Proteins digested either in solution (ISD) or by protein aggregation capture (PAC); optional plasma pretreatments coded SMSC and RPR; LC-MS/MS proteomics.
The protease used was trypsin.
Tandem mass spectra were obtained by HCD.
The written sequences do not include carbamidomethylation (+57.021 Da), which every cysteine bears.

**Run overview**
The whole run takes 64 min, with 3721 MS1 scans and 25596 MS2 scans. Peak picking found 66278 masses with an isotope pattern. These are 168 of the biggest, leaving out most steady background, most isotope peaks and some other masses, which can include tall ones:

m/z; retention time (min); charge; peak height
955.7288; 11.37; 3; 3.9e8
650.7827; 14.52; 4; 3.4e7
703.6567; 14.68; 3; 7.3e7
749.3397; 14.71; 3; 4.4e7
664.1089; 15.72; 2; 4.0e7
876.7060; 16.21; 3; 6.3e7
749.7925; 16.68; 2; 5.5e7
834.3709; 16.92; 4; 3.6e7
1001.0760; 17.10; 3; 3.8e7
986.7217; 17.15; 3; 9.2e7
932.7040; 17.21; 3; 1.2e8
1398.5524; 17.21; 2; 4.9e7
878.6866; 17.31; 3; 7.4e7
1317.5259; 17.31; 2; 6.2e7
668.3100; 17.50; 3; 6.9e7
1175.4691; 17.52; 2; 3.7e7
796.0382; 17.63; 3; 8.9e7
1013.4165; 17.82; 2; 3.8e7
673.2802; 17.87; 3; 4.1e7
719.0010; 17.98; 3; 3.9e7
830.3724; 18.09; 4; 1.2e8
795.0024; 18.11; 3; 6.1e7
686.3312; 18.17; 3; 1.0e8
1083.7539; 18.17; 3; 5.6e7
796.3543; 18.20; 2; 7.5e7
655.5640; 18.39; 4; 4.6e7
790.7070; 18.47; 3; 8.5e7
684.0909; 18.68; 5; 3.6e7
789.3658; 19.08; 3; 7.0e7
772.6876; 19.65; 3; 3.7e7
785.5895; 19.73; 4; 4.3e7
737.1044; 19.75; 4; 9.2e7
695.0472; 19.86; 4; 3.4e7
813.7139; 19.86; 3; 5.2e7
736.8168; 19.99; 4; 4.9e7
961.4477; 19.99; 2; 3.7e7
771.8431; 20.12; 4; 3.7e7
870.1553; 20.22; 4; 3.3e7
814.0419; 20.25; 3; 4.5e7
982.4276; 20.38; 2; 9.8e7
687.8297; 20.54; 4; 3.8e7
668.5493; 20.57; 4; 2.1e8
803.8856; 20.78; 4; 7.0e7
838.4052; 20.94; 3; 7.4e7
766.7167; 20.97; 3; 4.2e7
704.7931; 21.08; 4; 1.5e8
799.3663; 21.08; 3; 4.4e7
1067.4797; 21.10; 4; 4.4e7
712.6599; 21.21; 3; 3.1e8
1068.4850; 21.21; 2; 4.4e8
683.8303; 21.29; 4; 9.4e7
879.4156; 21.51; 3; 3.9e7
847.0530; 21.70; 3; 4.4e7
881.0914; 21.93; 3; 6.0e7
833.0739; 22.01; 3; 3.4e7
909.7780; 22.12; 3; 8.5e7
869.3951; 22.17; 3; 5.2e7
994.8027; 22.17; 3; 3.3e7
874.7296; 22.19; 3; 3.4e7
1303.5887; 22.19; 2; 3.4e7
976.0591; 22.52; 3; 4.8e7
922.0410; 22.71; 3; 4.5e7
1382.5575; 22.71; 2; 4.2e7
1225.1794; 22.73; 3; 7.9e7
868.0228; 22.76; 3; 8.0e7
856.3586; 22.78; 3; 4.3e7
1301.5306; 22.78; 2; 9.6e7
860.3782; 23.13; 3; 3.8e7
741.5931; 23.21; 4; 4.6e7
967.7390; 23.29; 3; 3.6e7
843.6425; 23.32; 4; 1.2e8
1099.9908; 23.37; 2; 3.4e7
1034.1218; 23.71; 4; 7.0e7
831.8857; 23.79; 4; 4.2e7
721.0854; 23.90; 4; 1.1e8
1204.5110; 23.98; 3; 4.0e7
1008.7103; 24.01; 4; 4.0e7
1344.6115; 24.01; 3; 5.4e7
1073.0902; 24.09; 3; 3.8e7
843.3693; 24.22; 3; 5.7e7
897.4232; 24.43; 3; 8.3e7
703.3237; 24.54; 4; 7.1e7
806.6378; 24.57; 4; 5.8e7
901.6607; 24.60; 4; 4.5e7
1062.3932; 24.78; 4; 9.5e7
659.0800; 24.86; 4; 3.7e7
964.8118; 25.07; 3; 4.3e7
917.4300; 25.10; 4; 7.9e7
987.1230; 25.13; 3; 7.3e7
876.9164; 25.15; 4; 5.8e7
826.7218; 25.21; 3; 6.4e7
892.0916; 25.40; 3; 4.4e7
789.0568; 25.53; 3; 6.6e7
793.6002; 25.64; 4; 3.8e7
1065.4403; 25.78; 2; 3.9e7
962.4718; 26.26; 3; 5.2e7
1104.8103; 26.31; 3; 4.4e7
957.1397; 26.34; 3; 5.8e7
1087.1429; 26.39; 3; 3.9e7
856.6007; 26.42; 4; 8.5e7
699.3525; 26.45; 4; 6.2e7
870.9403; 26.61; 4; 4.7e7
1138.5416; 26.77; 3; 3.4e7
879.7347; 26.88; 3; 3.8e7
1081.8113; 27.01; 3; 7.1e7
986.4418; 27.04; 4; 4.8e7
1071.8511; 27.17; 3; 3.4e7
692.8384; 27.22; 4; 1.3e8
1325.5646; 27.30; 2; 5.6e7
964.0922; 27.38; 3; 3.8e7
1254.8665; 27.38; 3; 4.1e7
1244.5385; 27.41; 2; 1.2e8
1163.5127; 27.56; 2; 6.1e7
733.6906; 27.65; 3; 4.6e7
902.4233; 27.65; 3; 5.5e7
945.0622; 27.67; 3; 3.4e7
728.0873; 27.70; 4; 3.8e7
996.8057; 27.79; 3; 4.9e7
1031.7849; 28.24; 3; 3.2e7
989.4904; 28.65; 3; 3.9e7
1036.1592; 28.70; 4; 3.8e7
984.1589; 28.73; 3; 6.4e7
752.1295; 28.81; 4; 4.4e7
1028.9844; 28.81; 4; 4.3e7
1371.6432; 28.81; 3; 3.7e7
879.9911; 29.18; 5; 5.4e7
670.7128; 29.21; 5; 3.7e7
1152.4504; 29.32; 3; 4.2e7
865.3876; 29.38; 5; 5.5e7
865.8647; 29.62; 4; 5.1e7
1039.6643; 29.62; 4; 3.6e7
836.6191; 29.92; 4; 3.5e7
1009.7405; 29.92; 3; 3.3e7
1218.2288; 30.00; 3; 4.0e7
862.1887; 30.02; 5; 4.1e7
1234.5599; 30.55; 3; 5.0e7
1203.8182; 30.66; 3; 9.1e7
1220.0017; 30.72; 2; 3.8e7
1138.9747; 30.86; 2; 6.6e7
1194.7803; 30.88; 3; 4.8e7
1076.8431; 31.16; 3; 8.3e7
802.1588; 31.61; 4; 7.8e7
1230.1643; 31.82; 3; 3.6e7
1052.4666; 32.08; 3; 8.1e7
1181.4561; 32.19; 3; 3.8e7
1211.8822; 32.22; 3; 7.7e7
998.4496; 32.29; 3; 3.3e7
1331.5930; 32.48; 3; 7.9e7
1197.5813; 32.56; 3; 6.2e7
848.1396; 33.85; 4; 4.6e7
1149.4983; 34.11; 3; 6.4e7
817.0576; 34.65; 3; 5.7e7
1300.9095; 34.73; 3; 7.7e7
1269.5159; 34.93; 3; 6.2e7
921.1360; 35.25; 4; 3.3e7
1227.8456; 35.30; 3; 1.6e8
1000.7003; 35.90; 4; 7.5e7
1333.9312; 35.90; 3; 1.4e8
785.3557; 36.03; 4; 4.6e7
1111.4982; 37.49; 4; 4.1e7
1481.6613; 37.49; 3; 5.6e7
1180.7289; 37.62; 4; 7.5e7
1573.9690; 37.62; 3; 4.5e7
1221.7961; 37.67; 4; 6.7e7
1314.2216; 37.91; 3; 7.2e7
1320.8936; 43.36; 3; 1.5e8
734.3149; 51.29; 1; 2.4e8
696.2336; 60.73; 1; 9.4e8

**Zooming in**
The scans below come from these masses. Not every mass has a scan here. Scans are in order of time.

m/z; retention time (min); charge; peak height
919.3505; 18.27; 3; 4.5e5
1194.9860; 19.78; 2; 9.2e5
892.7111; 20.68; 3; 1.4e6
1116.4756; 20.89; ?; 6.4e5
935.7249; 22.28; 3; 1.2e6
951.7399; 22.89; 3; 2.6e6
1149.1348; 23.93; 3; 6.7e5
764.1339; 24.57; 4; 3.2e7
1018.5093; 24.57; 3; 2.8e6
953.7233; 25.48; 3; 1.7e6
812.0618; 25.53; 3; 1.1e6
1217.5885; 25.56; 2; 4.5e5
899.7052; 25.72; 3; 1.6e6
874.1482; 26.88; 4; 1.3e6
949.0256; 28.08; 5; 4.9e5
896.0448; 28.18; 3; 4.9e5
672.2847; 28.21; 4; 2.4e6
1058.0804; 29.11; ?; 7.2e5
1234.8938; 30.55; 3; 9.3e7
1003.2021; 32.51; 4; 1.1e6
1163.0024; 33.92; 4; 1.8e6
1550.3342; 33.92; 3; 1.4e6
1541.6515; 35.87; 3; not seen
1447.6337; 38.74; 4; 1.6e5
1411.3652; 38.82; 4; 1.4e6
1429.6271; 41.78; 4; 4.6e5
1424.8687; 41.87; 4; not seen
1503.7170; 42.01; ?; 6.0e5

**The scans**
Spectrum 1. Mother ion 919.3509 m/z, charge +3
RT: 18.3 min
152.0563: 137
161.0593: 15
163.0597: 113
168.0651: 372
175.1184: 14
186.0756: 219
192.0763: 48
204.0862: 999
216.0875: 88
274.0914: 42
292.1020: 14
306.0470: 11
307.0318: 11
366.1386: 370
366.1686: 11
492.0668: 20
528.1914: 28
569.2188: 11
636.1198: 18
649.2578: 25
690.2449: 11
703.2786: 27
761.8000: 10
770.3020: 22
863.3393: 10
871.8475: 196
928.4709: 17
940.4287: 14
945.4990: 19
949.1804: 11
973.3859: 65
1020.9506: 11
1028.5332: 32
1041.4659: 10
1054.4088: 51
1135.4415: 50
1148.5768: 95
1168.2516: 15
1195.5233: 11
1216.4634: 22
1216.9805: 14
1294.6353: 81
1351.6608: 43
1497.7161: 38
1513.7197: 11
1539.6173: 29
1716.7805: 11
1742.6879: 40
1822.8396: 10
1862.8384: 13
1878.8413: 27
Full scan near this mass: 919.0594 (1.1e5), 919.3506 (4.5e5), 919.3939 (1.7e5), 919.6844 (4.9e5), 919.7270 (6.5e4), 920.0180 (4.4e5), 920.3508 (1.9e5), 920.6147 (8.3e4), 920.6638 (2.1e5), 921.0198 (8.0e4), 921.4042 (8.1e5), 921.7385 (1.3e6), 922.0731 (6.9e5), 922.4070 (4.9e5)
Possible sequences: unidentified

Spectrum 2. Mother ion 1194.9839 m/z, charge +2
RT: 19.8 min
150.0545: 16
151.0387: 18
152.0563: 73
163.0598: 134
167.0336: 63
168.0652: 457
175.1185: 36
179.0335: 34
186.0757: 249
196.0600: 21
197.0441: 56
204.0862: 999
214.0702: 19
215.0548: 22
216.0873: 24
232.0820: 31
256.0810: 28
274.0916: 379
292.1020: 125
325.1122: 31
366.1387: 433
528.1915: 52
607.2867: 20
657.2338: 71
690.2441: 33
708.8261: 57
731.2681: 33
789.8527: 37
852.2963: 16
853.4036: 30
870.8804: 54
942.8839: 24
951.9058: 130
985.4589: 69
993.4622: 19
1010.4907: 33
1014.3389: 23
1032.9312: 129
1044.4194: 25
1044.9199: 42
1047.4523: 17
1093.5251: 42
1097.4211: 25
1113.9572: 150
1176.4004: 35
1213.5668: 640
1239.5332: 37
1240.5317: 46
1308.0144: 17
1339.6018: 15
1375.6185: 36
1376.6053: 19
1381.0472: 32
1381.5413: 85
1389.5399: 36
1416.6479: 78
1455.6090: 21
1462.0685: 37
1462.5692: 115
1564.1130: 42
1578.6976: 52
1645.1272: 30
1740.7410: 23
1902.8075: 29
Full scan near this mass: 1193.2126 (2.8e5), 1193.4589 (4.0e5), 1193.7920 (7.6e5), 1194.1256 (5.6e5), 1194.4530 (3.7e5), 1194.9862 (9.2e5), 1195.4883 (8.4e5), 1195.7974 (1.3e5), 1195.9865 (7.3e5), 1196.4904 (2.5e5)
Possible sequences: not identified

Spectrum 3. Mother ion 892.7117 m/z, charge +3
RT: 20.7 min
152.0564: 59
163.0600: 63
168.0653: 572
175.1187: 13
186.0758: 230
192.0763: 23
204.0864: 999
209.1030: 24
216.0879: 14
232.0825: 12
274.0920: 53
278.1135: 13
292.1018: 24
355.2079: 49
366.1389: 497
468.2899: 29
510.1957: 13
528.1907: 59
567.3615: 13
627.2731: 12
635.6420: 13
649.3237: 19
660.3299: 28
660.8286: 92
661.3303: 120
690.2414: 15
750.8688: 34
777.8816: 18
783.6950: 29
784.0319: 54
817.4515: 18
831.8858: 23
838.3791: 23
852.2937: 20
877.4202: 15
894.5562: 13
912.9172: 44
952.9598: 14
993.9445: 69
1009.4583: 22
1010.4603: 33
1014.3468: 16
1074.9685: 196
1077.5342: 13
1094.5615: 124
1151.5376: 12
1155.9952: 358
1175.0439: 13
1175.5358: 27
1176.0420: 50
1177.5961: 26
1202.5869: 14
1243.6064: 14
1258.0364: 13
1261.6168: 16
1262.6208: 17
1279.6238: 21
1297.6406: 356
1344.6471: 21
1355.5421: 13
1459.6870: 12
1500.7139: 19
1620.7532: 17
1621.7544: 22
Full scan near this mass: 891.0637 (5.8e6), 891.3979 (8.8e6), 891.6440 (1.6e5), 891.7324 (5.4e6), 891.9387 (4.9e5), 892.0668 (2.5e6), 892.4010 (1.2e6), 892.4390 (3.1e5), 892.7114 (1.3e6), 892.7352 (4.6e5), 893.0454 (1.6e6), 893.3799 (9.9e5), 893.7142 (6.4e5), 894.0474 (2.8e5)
Possible sequences: {"NYSYVIHAK, glycosylated (about 1582 Da of glycan, composition uncertain)": "90%"}
Marked peaks: ox HexNAc-2H2O (168.0653), ox HexNAc-H2O (186.0758), ox HexNAc (204.0864), HA internal (209.1030), b2 (278.1135), y3 (355.2079), ox HexHexNAc (366.1389), y4 (468.2899), b4-H2O (510.1957), ox Hex2HexNAc (528.1907), y5 (567.3615), b5 (627.2731), Y1(2+) (649.3237), Y2(2+) (750.8688), y7 (817.4515), Y3(2+) (831.8858), b7 (877.4202), Y4(2+) (912.9172), Y5(2+) (993.9445), Y0 (1094.5615), Y1 (1297.6406), Y2 (1500.7139)

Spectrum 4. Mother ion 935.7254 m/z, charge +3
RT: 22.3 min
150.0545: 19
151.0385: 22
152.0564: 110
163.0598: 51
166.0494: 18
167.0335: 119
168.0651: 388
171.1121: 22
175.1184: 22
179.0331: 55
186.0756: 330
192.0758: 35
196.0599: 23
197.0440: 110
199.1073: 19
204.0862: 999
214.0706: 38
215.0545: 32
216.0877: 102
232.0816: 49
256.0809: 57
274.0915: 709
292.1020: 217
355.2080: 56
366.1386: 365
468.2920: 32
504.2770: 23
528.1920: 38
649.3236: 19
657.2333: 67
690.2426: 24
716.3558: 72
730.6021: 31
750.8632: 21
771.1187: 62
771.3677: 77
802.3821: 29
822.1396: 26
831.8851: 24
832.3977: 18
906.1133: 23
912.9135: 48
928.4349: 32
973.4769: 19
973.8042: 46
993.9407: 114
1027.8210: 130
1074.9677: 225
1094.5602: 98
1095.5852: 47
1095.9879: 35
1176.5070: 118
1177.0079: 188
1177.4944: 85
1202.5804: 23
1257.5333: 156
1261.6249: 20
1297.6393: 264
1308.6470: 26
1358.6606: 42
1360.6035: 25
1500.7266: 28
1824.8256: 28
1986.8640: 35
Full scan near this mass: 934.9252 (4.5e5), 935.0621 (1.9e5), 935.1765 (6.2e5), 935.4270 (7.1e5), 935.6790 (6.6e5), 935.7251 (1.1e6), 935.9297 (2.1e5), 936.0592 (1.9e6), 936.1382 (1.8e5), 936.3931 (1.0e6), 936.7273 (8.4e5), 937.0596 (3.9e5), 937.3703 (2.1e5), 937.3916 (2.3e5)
Possible sequences: {"N[+1710.5977]YSYVIHAK": "90%"}
Marked peaks: ox HexNAc-2H2O (168.0651), ox HexNAc-H2O (186.0756), ox HexNAc (204.0862), ox NeuAc-H2O (274.0915), ox NeuAc (292.1020), y3 (355.2080), ox HexHexNAc (366.1386), y4 (468.2920), ox Hex2HexNAc (528.1920), Y1(2+) (649.3236), ox HexHexNAcNeuAc (657.2333), Y2(2+) (750.8632), Y3(2+) (831.8851), Y4(2+) (912.9135), Y5(2+) (993.9407), Y0 (1094.5602), Y1 (1297.6393), Y2 (1500.7266), Y4 (1824.8256), Y5 (1986.8640)

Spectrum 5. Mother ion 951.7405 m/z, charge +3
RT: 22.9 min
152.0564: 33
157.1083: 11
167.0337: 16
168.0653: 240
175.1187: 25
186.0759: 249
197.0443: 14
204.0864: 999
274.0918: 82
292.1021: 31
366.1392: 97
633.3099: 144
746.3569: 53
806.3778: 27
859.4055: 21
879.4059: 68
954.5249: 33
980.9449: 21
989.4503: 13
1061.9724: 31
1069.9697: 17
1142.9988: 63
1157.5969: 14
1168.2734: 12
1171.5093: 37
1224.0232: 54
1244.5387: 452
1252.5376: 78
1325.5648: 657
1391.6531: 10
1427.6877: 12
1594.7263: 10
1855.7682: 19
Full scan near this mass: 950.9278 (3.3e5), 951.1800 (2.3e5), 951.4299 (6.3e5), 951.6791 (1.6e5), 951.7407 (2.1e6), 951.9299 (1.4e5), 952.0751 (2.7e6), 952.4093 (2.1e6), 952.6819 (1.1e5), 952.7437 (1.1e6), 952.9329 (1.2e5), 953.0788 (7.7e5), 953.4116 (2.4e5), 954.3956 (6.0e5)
Possible sequences: none found

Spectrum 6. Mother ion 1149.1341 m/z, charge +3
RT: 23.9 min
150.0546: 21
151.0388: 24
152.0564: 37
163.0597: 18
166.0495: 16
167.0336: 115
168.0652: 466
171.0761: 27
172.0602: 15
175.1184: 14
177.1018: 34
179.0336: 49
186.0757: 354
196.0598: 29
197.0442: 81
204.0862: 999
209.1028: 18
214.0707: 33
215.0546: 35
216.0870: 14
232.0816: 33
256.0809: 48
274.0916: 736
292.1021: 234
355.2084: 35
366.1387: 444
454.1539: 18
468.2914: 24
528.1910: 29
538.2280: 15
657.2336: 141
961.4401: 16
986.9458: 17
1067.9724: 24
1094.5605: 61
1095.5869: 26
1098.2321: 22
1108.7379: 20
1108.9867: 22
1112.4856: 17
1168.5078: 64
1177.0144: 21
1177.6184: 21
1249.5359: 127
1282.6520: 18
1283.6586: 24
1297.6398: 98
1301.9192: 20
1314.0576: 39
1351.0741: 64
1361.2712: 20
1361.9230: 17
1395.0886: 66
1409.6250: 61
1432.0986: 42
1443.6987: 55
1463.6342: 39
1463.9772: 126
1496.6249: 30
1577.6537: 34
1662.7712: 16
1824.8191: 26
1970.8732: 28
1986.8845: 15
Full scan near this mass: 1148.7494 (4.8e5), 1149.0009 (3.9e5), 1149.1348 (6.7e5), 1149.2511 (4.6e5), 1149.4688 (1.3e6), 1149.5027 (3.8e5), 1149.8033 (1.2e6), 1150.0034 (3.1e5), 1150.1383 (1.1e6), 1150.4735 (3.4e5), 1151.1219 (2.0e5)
Possible sequences: {"N[+2350.8304]YSYVIHAK": "90%"}
Marked peaks: ox HexNAc-2H2O (168.0652), ox HexNAc-H2O (186.0757), ox HexNAc (204.0862), HA internal (209.1028), ox NeuAc-H2O (274.0916), ox NeuAc (292.1021), y3 (355.2084), ox HexHexNAc (366.1387), y4 (468.2914), ox Hex2HexNAc (528.1910), ox HexHexNAcNeuAc (657.2336), Y0 (1094.5605), Y1 (1297.6398), Y1+Fuc (1443.6987), Y3 (1662.7712), Y4 (1824.8191), Y5 (1986.8845)

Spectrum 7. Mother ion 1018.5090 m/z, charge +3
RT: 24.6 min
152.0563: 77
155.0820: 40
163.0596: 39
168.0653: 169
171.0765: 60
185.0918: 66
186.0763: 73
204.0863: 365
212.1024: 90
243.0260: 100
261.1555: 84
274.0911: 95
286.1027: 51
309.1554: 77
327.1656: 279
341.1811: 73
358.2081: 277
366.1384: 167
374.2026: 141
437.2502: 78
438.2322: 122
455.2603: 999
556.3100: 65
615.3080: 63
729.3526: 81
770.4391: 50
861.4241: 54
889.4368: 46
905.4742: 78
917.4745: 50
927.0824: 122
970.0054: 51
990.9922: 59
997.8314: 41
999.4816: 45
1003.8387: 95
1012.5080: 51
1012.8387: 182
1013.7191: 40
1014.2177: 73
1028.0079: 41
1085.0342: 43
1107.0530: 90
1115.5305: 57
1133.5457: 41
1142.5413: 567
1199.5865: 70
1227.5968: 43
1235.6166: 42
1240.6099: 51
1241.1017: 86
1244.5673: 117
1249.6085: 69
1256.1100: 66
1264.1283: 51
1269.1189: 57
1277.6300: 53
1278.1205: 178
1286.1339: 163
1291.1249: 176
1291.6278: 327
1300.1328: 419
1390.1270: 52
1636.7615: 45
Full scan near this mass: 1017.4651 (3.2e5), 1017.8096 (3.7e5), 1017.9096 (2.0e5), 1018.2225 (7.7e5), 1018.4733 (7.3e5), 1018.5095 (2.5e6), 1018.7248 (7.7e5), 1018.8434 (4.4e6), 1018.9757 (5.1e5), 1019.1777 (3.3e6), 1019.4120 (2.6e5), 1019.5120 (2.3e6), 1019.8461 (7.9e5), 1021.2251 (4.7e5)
Possible sequences: {"SSETSGIARPEEGRPVVSGTGNDITTPPNK": "90%"}
Marked peaks: PN internal (212.1024), y2 (261.1555), b3-H2O (286.1027), PPN internal (309.1554), y3-NH3 (341.1811), y3 (358.2081), y4-H2O (437.2502), y4-NH3 (438.2322), y4 (455.2603), y5 (556.3100), b14(2+) (729.3526), y7 (770.4391), b9 (889.4368), y18(2+) (905.4742), y27(3+) (917.4745), y19(2+) (970.0054), b20-NH3(2+) (990.9922), prec-H2O(3+) (1012.5080), prec-NH3(3+) (1012.8387), b21(2+) (1028.0079), b22(2+) (1085.0342), b11 (1115.5305), b23-H2O(2+) (1133.5457), b23(2+) (1142.5413), b25-H2O(2+) (1240.6099), b25-NH3(2+) (1241.1017), b12 (1244.5673), b25(2+) (1249.6085), b26-H2O(2+) (1291.1249), b26-NH3(2+) (1291.6278), b26(2+) (1300.1328)

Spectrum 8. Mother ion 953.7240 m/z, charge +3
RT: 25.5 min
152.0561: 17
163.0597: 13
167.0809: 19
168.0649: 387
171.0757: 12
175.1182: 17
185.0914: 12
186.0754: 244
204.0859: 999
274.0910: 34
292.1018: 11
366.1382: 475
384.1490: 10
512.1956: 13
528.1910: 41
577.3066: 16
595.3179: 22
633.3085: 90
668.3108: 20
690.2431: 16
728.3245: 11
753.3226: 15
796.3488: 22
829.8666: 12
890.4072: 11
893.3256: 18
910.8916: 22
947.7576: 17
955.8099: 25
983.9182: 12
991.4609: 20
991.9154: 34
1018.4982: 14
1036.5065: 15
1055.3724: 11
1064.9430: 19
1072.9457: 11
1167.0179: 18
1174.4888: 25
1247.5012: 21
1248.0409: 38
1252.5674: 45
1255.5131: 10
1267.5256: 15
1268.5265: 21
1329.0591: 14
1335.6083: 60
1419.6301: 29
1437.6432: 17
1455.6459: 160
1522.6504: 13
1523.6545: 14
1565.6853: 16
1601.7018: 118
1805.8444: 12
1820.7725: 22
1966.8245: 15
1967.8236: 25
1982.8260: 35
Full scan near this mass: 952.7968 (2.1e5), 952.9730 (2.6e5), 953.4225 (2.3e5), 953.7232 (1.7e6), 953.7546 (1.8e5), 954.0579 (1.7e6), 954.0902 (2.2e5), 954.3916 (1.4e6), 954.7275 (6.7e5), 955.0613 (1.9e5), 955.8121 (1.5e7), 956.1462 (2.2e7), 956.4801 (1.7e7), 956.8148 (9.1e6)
Possible sequences: {"NFTAADWGQSR carrying about 1607 Da of N-glycan of unsettled composition": "90%"}
Marked peaks: ox HexNAc-2H2O (168.0649), y1 (175.1182), ox HexNAc-H2O (186.0754), ox HexNAc (204.0859), ox HexHexNAc (366.1382), ox HexHexNAcFuc (512.1956), ox Hex2HexNAc (528.1910), y5 (633.3085), Y1(2+) (728.3245), Y2(2+) (829.8666), y8 (890.4072), Y3(2+) (910.8916), y9 (991.4609), Y4(2+) (991.9154), Y5(2+) (1072.9457), Y0 (1252.5674), Y1 (1455.6459), Y1+Fuc (1601.7018), Y3 (1820.7725), Y4 (1982.8260)

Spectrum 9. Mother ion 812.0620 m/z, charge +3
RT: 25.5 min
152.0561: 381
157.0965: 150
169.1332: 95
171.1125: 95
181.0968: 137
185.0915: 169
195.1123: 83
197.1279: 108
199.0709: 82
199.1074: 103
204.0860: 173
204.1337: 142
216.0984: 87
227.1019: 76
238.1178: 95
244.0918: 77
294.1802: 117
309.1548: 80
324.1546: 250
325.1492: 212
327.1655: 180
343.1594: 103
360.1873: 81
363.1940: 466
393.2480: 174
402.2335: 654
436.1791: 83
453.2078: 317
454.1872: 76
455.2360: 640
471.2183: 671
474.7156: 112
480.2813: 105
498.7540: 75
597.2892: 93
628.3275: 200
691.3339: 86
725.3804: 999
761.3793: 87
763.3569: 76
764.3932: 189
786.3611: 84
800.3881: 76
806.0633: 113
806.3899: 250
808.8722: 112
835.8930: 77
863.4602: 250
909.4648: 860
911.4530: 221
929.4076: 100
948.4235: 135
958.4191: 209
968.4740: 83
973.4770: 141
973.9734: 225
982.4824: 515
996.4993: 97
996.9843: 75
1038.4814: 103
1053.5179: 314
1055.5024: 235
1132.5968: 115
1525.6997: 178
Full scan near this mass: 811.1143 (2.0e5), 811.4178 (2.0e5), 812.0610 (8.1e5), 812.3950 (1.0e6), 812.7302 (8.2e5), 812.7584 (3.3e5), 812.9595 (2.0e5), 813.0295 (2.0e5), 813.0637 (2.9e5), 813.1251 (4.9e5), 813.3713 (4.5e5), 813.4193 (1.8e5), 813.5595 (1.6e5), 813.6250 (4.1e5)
Possible sequences: {"SGPTQPPVVSSTNEGSPSPPEPTGK": "90%"}
Marked peaks: SP-CO internal (157.0965), PV-CO internal (169.1332), PT-CO internal (171.1125), PT-H2O internal (181.0968), SP internal (185.0915), PP internal (195.1123), PV internal (197.1279), PT internal (199.1074), y2 (204.1337), TN internal (216.0984), PE internal (227.1019), NE internal (244.0918), PPV internal (294.1802), PTQ-H2O internal (309.1548), PPE internal (324.1546), b4-H2O (325.1492), PTQ internal (327.1655), b4 (343.1594), y7(2+) (363.1940), PPVV internal (393.2480), y4 (402.2335), b5-H2O (453.2078), b5-NH3 (454.1872), y9(2+) (455.2360), b5 (471.2183), PPVVS internal (480.2813), y10(2+) (498.7540), y6 (628.3275), y7 (725.3804), b8 (764.3932), y16(2+) (786.3611), prec-H2O(3+) (806.0633), prec-NH3(3+) (806.3899), y17(2+) (835.8930), b9 (863.4602), y9 (909.4648), y20-H2O(2+) (973.4770), y20-NH3(2+) (973.9734), y20(2+) (982.4824), y10 (996.4993), y11 (1053.5179), b16 (1525.6997)

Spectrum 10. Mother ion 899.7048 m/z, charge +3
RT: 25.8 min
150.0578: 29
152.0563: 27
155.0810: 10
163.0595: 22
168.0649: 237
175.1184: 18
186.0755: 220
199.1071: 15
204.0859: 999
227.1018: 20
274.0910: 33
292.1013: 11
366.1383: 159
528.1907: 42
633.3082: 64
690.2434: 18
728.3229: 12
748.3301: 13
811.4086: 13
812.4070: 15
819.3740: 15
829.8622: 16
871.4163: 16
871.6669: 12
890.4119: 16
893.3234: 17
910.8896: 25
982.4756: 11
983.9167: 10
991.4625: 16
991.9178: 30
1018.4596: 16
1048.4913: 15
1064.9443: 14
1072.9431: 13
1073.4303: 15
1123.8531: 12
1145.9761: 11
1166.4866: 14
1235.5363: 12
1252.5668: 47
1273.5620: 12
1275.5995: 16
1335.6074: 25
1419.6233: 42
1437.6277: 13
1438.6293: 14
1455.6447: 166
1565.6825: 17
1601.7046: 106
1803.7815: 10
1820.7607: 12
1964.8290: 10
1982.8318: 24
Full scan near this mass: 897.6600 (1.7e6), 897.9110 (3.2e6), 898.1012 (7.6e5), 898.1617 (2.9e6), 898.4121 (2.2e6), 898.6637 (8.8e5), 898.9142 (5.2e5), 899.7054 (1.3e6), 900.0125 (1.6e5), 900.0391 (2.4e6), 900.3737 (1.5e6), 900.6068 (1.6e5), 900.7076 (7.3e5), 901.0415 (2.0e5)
Possible sequences: {"NFTAADWGQSR carrying about 1445 Da of N-glycan of unsettled composition": "90%"}
Marked peaks: ox HexNAc-2H2O (168.0649), y1 (175.1184), ox HexNAc-H2O (186.0755), ox HexNAc (204.0859), ox HexHexNAc (366.1383), ox Hex2HexNAc (528.1907), y5 (633.3082), Y1(2+) (728.3229), y6 (748.3301), y7 (819.3740), Y2(2+) (829.8622), y8 (890.4119), Y3(2+) (910.8896), y9 (991.4625), Y4(2+) (991.9178), Y5(2+) (1072.9431), Y0 (1252.5668), Y1 (1455.6447), Y1+Fuc (1601.7046), Y3 (1820.7607), Y4 (1982.8318)

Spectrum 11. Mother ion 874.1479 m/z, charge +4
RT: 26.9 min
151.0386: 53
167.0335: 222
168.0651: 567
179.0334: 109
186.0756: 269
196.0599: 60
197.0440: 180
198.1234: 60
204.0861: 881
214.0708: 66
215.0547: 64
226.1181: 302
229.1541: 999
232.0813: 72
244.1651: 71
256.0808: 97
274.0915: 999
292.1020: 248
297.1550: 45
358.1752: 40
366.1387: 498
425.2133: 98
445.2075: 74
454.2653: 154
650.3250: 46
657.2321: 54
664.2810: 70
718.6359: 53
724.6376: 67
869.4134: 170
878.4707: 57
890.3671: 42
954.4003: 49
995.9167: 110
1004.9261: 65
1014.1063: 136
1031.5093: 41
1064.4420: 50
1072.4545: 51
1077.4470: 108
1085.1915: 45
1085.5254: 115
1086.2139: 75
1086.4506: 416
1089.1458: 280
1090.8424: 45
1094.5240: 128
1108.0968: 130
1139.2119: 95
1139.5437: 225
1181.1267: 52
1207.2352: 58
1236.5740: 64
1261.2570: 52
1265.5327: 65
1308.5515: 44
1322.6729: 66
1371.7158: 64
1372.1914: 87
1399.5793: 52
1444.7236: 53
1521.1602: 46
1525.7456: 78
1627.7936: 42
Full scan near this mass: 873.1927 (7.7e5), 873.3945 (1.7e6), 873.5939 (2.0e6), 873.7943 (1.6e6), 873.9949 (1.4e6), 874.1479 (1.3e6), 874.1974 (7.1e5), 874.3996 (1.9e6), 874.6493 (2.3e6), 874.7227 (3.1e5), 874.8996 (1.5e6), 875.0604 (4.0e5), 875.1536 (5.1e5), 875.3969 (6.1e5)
Possible sequences: {"SSEPVREDSSGMHHENQTYPPYSPQAQPQPI": "90%"}
Marked peaks: y2 (229.1541), PQA internal (297.1550), YPP internal (358.1752), PQAQ internal (425.2133), PPYS internal (445.2075), y4 (454.2653), PQAQPQ internal (650.3250), b19(3+) (724.6376), y8 (878.4707), b16(2+) (890.3671), b17(2+) (954.4003), b18-H2O(2+) (995.9167), b18(2+) (1004.9261), b27(3+) (1014.1063), b19-H2O(2+) (1077.4470), b19(2+) (1086.4506), b29(3+) (1089.1458), b23(2+) (1308.5515), y12 (1322.6729), b13 (1399.5793)

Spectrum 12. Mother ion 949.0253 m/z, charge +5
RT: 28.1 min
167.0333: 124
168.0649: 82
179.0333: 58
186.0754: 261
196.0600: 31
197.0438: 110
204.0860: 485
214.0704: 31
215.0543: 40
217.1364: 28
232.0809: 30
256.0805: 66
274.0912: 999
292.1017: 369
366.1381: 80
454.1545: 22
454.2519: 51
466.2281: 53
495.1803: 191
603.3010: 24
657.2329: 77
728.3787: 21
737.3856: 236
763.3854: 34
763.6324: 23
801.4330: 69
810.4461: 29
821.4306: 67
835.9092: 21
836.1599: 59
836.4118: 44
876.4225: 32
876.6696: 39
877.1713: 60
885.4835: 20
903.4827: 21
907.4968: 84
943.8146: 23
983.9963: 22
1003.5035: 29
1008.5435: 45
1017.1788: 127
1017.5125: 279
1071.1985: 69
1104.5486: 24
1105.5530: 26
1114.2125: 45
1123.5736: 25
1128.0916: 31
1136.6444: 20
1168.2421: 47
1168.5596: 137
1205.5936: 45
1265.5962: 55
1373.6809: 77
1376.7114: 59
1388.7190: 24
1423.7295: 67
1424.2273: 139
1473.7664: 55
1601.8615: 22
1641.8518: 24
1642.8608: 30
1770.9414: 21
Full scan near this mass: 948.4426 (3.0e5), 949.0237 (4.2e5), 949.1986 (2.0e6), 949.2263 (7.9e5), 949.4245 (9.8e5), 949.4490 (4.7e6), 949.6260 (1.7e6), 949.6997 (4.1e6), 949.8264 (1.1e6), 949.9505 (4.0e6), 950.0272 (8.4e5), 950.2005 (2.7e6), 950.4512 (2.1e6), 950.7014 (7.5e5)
Possible sequences: no confident match

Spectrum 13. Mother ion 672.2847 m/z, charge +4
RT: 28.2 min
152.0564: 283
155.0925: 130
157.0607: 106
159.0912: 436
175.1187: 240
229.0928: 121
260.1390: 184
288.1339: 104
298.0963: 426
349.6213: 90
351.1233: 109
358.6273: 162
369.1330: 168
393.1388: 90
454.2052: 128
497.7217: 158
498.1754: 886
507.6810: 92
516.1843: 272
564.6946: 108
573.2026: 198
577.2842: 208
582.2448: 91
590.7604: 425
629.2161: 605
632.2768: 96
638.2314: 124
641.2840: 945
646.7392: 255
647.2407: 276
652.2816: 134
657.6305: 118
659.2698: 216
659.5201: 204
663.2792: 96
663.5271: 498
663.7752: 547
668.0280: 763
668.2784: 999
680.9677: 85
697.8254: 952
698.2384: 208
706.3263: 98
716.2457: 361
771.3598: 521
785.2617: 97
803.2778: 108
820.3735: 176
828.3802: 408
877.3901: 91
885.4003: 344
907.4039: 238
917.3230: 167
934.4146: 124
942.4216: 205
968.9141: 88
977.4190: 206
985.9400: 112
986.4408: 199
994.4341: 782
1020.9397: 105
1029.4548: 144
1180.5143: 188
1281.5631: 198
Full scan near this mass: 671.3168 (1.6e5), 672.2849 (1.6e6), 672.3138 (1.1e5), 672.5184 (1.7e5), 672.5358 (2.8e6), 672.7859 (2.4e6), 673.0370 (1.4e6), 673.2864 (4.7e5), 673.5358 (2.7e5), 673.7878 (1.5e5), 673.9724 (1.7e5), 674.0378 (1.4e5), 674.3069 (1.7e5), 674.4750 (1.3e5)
Possible sequences: {"HCAEMSSNNNFLTWSSNECNKR": "99%"}
Marked peaks: imm W (159.0912), y1 (175.1187), NN internal (229.0928), TW-CO internal (260.1390), TW internal (288.1339), b2 (298.0963), b6-H2O(2+) (349.6213), b3-H2O (351.1233), b6(2+) (358.6273), b3 (369.1330), b7-H2O(2+) (393.1388), y7(2+) (454.2052), y8(2+) (497.7217), b4 (498.1754), b9(2+) (516.1843), b10-NH3(2+) (564.6946), b10(2+) (573.2026), y4 (577.2842), y9-NH3(2+) (582.2448), y9(2+) (590.7604), b5 (629.2161), y10-H2O(2+) (632.2768), b11-NH3(2+) (638.2314), y10(2+) (641.2840), b11(2+) (646.7392), b11(2+) isotope (647.2407), y16(3+) (657.6305), prec-NH3(4+) (668.0280), prec-NH3(4+) isotope (668.2784), y11(2+) (697.8254), b6-H2O (698.2384), y5 (706.3263), b6 (716.2457), y12(2+) (771.3598), b7-H2O (785.2617), b7 (803.2778), y6 (820.3735), y13(2+) (828.3802), y14(2+) (885.4003), y7 (907.4039), b8 (917.3230), y15(2+) (942.4216), y16(2+) (985.9400), y16(2+) isotope (986.4408), y8 (994.4341), y17-NH3(2+) (1020.9397), y17(2+) (1029.4548), y9 (1180.5143), y10 (1281.5631)

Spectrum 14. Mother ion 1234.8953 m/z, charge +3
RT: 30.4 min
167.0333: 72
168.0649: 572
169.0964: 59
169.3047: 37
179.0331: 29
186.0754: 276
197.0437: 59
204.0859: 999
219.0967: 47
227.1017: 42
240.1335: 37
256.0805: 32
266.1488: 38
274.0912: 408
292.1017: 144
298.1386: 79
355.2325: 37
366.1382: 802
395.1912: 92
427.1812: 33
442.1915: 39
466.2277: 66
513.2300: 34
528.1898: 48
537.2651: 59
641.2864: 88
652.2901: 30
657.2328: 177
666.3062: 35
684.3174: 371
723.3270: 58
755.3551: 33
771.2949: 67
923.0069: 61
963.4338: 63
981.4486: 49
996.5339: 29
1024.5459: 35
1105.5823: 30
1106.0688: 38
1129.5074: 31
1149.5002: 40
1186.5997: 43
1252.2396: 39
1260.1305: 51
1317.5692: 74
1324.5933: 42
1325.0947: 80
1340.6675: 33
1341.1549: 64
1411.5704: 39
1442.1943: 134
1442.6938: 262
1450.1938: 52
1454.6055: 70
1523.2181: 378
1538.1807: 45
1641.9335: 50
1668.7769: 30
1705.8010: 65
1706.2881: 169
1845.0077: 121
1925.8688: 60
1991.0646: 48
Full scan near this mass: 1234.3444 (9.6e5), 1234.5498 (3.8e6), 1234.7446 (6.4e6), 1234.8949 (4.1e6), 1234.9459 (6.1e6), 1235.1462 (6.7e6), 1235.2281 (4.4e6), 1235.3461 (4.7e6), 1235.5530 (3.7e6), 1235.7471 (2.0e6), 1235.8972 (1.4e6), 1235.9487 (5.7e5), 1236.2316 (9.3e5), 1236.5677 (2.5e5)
Possible sequences: unknown

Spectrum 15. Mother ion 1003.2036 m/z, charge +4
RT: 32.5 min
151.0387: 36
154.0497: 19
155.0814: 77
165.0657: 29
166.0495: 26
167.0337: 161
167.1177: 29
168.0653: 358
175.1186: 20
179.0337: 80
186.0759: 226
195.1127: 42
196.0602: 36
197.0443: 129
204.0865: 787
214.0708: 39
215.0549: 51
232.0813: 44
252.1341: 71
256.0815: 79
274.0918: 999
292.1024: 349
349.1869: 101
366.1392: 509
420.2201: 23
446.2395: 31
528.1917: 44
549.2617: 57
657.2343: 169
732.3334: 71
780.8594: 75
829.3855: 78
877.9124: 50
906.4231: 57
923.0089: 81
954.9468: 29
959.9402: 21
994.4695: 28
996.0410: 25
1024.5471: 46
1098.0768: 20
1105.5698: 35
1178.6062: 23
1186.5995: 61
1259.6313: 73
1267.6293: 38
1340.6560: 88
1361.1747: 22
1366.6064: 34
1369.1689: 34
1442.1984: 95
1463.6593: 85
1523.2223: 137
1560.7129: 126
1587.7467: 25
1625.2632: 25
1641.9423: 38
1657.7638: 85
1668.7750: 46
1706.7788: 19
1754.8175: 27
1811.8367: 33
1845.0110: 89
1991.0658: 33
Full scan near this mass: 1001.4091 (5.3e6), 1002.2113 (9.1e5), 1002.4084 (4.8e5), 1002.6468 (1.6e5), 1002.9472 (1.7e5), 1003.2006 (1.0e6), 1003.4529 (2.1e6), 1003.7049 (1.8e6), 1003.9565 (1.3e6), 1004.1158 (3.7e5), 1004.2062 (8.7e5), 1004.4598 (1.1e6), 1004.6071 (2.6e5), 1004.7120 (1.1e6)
Possible sequences: unidentified

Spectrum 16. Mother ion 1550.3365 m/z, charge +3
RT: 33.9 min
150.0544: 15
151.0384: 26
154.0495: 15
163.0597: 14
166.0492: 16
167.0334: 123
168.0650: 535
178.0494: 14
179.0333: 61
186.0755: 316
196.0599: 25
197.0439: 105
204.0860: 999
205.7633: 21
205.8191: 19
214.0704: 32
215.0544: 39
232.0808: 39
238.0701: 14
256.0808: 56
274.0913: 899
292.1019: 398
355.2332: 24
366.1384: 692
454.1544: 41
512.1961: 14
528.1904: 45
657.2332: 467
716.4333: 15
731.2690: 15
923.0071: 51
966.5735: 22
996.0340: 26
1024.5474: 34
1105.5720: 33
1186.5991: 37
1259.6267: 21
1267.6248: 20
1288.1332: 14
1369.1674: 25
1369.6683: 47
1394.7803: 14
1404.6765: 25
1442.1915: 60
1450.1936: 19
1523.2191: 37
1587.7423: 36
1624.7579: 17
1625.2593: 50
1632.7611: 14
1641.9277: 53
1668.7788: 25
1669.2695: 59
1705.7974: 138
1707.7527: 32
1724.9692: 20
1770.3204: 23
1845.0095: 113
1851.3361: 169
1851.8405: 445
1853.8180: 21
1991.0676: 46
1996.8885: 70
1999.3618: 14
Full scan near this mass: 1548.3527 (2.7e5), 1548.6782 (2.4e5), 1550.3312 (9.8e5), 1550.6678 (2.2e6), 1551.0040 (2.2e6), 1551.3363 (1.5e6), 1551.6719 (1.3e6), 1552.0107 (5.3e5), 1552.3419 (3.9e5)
Possible sequences: {"LLQVVYLHSNN[+3007.0580]ITK": "90%"}
Marked peaks: ox HexNAc-2H2O (168.0650), ox HexNAc-H2O (186.0755), ox HexNAc (204.0860), ox NeuAc-H2O (274.0913), ox NeuAc (292.1019), b3 (355.2332), ox HexHexNAc (366.1384), ox HexHexNAcFuc (512.1961), ox Hex2HexNAc (528.1904), ox HexHexNAcNeuAc (657.2332), b6 (716.4333), Y1(2+) (923.0071), b8 (966.5735), Y1+Fuc(2+) (996.0340), Y2(2+) (1024.5474), Y3(2+) (1105.5720), Y4(2+) (1186.5991), Y5(2+) (1267.6248), b12 (1394.7803), Y0 (1641.9277), Y1 (1845.0095), Y1+Fuc (1991.0676)

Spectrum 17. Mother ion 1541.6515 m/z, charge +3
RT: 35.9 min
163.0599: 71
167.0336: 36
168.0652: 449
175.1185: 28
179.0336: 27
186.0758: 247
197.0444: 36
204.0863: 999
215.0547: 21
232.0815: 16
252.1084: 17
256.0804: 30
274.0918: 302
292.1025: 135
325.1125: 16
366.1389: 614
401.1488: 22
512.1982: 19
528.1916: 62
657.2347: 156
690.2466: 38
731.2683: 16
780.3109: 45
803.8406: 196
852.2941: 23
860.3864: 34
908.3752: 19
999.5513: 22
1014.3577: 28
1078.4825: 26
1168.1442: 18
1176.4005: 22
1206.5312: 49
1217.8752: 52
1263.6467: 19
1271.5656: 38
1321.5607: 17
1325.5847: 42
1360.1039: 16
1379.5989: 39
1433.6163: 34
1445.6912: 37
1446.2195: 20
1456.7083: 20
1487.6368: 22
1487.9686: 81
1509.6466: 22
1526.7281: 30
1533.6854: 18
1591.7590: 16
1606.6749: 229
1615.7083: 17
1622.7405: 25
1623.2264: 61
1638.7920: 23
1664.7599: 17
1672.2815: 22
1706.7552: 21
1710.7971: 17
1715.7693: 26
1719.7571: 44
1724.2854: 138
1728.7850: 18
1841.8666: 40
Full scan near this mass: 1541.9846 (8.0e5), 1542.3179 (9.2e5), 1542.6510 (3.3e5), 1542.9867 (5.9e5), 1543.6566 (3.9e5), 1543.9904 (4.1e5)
Possible sequences: {"NHTYNTYIGQGYIIPGMDQGLQGACMGER, glycosylated (about 1378 Da of glycan, composition uncertain)": "90%"}
Marked peaks: ox HexNAc-2H2O (168.0652), y1 (175.1185), ox HexNAc-H2O (186.0758), ox HexNAc (204.0863), b2 (252.1084), ox HexHexNAc (366.1389), PGMD internal (401.1488), ox Hex2HexNAc (528.1916), y7 (780.3109), y15(2+) (803.8406), y16(2+) (860.3864), y8 (908.3752), y10 (1078.4825), y11 (1206.5312), Y3(3+) (1271.5656), y12 (1321.5607), Y4(3+) (1325.5847), Y5(3+) (1379.5989), y15 (1606.6749), Y0(2+) (1622.7405), b14 (1638.7920), y16 (1719.7571), Y1(2+) (1724.2854)

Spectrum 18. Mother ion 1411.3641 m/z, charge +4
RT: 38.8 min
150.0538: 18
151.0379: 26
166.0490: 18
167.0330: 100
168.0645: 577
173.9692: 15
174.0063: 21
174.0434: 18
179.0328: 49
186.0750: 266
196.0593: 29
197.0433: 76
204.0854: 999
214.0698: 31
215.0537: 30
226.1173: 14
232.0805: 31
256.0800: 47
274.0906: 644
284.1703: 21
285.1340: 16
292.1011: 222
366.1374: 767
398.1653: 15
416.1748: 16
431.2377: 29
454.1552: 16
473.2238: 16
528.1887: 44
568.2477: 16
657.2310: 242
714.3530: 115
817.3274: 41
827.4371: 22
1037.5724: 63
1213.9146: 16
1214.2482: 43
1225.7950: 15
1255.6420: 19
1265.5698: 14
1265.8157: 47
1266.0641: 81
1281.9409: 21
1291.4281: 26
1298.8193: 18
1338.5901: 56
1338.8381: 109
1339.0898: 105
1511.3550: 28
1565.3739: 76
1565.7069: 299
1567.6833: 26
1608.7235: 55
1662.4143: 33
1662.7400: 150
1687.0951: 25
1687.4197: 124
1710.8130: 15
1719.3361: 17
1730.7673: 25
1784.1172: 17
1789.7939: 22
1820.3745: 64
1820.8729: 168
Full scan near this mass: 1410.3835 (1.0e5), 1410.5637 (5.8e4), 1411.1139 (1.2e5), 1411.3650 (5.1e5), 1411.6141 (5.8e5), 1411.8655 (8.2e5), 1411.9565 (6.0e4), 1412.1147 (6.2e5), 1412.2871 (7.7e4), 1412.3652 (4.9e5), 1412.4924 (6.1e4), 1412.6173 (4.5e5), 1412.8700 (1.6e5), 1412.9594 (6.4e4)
Possible sequences: no peptide assigned

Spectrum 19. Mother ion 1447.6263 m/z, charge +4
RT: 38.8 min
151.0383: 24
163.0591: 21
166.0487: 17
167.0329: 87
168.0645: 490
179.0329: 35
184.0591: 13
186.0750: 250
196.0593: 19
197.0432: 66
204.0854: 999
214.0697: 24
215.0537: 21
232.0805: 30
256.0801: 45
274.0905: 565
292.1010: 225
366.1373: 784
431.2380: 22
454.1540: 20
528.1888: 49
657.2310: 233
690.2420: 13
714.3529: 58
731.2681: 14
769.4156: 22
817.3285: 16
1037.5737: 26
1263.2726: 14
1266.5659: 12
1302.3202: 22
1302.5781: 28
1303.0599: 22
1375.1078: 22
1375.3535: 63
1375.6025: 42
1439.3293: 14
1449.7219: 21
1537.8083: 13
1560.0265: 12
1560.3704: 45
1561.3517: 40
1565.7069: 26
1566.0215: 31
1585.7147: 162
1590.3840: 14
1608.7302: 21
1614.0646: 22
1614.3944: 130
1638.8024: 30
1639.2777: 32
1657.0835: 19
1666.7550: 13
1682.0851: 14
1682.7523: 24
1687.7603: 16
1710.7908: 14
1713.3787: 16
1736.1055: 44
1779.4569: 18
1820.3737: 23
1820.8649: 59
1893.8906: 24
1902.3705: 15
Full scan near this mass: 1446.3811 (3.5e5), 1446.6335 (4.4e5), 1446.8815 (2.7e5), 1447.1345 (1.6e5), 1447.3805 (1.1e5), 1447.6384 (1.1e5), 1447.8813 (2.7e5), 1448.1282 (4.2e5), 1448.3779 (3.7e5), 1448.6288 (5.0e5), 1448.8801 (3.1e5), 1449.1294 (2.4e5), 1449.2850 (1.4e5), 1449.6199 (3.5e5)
Possible sequences: not identified

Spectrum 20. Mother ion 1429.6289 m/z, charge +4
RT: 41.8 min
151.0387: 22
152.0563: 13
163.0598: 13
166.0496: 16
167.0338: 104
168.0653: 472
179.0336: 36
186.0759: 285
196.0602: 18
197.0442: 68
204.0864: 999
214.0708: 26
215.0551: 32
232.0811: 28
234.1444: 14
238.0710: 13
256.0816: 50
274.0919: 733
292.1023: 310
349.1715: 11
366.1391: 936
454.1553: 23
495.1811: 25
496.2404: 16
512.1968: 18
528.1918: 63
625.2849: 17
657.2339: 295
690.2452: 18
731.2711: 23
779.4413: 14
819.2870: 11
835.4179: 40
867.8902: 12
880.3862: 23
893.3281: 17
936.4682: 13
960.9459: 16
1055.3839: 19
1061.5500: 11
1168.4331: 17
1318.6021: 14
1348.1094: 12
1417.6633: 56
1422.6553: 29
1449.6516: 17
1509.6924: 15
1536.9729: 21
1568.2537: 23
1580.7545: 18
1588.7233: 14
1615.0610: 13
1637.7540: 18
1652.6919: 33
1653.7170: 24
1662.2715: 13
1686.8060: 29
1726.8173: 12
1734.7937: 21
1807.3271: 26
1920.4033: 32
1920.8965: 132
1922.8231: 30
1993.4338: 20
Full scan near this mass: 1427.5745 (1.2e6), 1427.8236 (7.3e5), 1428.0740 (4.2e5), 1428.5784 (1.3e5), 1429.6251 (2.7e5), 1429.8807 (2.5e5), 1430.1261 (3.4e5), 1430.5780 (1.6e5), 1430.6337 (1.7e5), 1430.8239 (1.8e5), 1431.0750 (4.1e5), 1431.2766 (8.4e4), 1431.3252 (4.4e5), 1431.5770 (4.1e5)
Possible sequences: {"ANTSQPGVLQGGAVYLCPWGASPTQCTPIEFDSK with an N-glycan of about 2077 Da, composition not settled, taking the precursor as the M+2 isotope peak": "90%"}
Marked peaks: ox HexNAc-2H2O (168.0653), ox HexNAc-H2O (186.0759), ox HexNAc (204.0864), y2 (234.1444), y3 (349.1715), ox HexHexNAc (366.1391), y4 (496.2404), ox HexHexNAcFuc (512.1968), ox Hex2HexNAc (528.1918), y5 (625.2849), y7 (835.4179), y8 (936.4682), y17(2+) (960.9459), y12 (1422.6553), y13 (1509.6924), y29(2+) (1568.2537), y15 (1637.7540), Y1(2+) (1920.4033), y17 (1920.8965), Y1+Fuc(2+) (1993.4338)

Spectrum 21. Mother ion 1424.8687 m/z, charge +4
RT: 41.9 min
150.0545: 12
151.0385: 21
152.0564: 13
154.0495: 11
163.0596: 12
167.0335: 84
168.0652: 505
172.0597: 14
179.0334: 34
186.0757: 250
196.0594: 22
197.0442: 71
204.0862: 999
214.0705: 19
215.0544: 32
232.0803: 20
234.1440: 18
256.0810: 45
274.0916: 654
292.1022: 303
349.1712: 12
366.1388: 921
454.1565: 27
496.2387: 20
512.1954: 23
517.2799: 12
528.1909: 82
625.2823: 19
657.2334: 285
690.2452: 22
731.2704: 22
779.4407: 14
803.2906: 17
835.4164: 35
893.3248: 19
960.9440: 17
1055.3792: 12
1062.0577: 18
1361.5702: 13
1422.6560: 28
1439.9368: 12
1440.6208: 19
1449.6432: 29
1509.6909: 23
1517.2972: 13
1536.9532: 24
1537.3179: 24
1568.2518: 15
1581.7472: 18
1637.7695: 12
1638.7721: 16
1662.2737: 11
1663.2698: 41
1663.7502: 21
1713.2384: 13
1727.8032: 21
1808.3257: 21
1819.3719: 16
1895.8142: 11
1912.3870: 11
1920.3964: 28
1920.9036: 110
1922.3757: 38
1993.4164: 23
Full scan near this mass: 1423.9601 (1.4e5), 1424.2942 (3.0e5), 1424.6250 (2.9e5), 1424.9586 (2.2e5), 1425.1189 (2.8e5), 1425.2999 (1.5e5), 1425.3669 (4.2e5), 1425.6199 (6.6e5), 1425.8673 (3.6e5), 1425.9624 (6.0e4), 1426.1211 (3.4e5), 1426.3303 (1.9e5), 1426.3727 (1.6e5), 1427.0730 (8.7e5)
Possible sequences: {"AN[+2059.7349]TSQPGVLQGGAVYLCPWGASPTQCTPIEFDSK": "90%"}
Marked peaks: ox HexNAc-2H2O (168.0652), ox HexNAc-H2O (186.0757), ox HexNAc (204.0862), y2 (234.1440), ox NeuAc-H2O (274.0916), ox NeuAc (292.1022), y3 (349.1712), ox HexHexNAc (366.1388), y4 (496.2387), ox HexHexNAcFuc (512.1954), ox Hex2HexNAc (528.1909), y5 (625.2823), ox HexHexNAcNeuAc (657.2334), y7 (835.4164), y17(2+) (960.9440), y12 (1422.6560), y13 (1509.6909), y29(2+) (1568.2518), y15 (1637.7695), y15 isotope (1638.7721), Y1(2+) (1920.3964), y17 (1920.9036), Y1+Fuc(2+) (1993.4164)

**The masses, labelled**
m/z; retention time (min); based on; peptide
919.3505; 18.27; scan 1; unknown
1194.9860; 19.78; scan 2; unknown
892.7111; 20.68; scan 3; NYSYVIHAK, glycosylated (about 1582 Da of glycan, composition uncertain)
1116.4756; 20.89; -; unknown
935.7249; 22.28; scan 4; N[+1710.5977]YSYVIHAK
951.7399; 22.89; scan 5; unknown
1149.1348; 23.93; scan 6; N[+2350.8304]YSYVIHAK
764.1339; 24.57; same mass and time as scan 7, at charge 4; SSETSGIARPEEGRPVVSGTGNDITTPPNK
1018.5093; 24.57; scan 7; SSETSGIARPEEGRPVVSGTGNDITTPPNK
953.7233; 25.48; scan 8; NFTAADWGQSR with an N-glycan of about 1607 Da, composition not settled
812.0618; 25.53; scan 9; SGPTQPPVVSSTNEGSPSPPEPTGK
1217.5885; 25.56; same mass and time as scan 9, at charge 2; SGPTQPPVVSSTNEGSPSPPEPTGK
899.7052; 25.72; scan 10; NFTAADWGQSR plus an N-glycan near 1445 Da; its composition is open
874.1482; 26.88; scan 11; SSEPVREDSSGMHHENQTYPPYSPQAQPQPI
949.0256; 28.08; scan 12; unknown
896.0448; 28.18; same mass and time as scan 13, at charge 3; HCAEMSSNNNFLTWSSNECNKR
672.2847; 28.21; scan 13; HCAEMSSNNNFLTWSSNECNKR
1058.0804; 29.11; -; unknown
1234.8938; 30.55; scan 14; unknown
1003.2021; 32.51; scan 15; unknown
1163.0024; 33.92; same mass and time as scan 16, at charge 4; LLQVVYLHSNN[+3007.0580]ITK
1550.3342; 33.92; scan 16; LLQVVYLHSNN[+3007.0580]ITK
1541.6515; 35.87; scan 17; NHTYNTYIGQGYIIPGMDQGLQGACMGER, glycosylated (about 1378 Da of glycan, composition uncertain)
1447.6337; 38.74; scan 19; unknown
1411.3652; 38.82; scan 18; unknown
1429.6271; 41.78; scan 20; ANTSQPGVLQGGAVYLCPWGASPTQCTPIEFDSK with an N-glycan of about 2077 Da, composition not settled, taking the precursor as the M+2 isotope peak
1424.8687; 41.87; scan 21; AN[+2059.7349]TSQPGVLQGGAVYLCPWGASPTQCTPIEFDSK
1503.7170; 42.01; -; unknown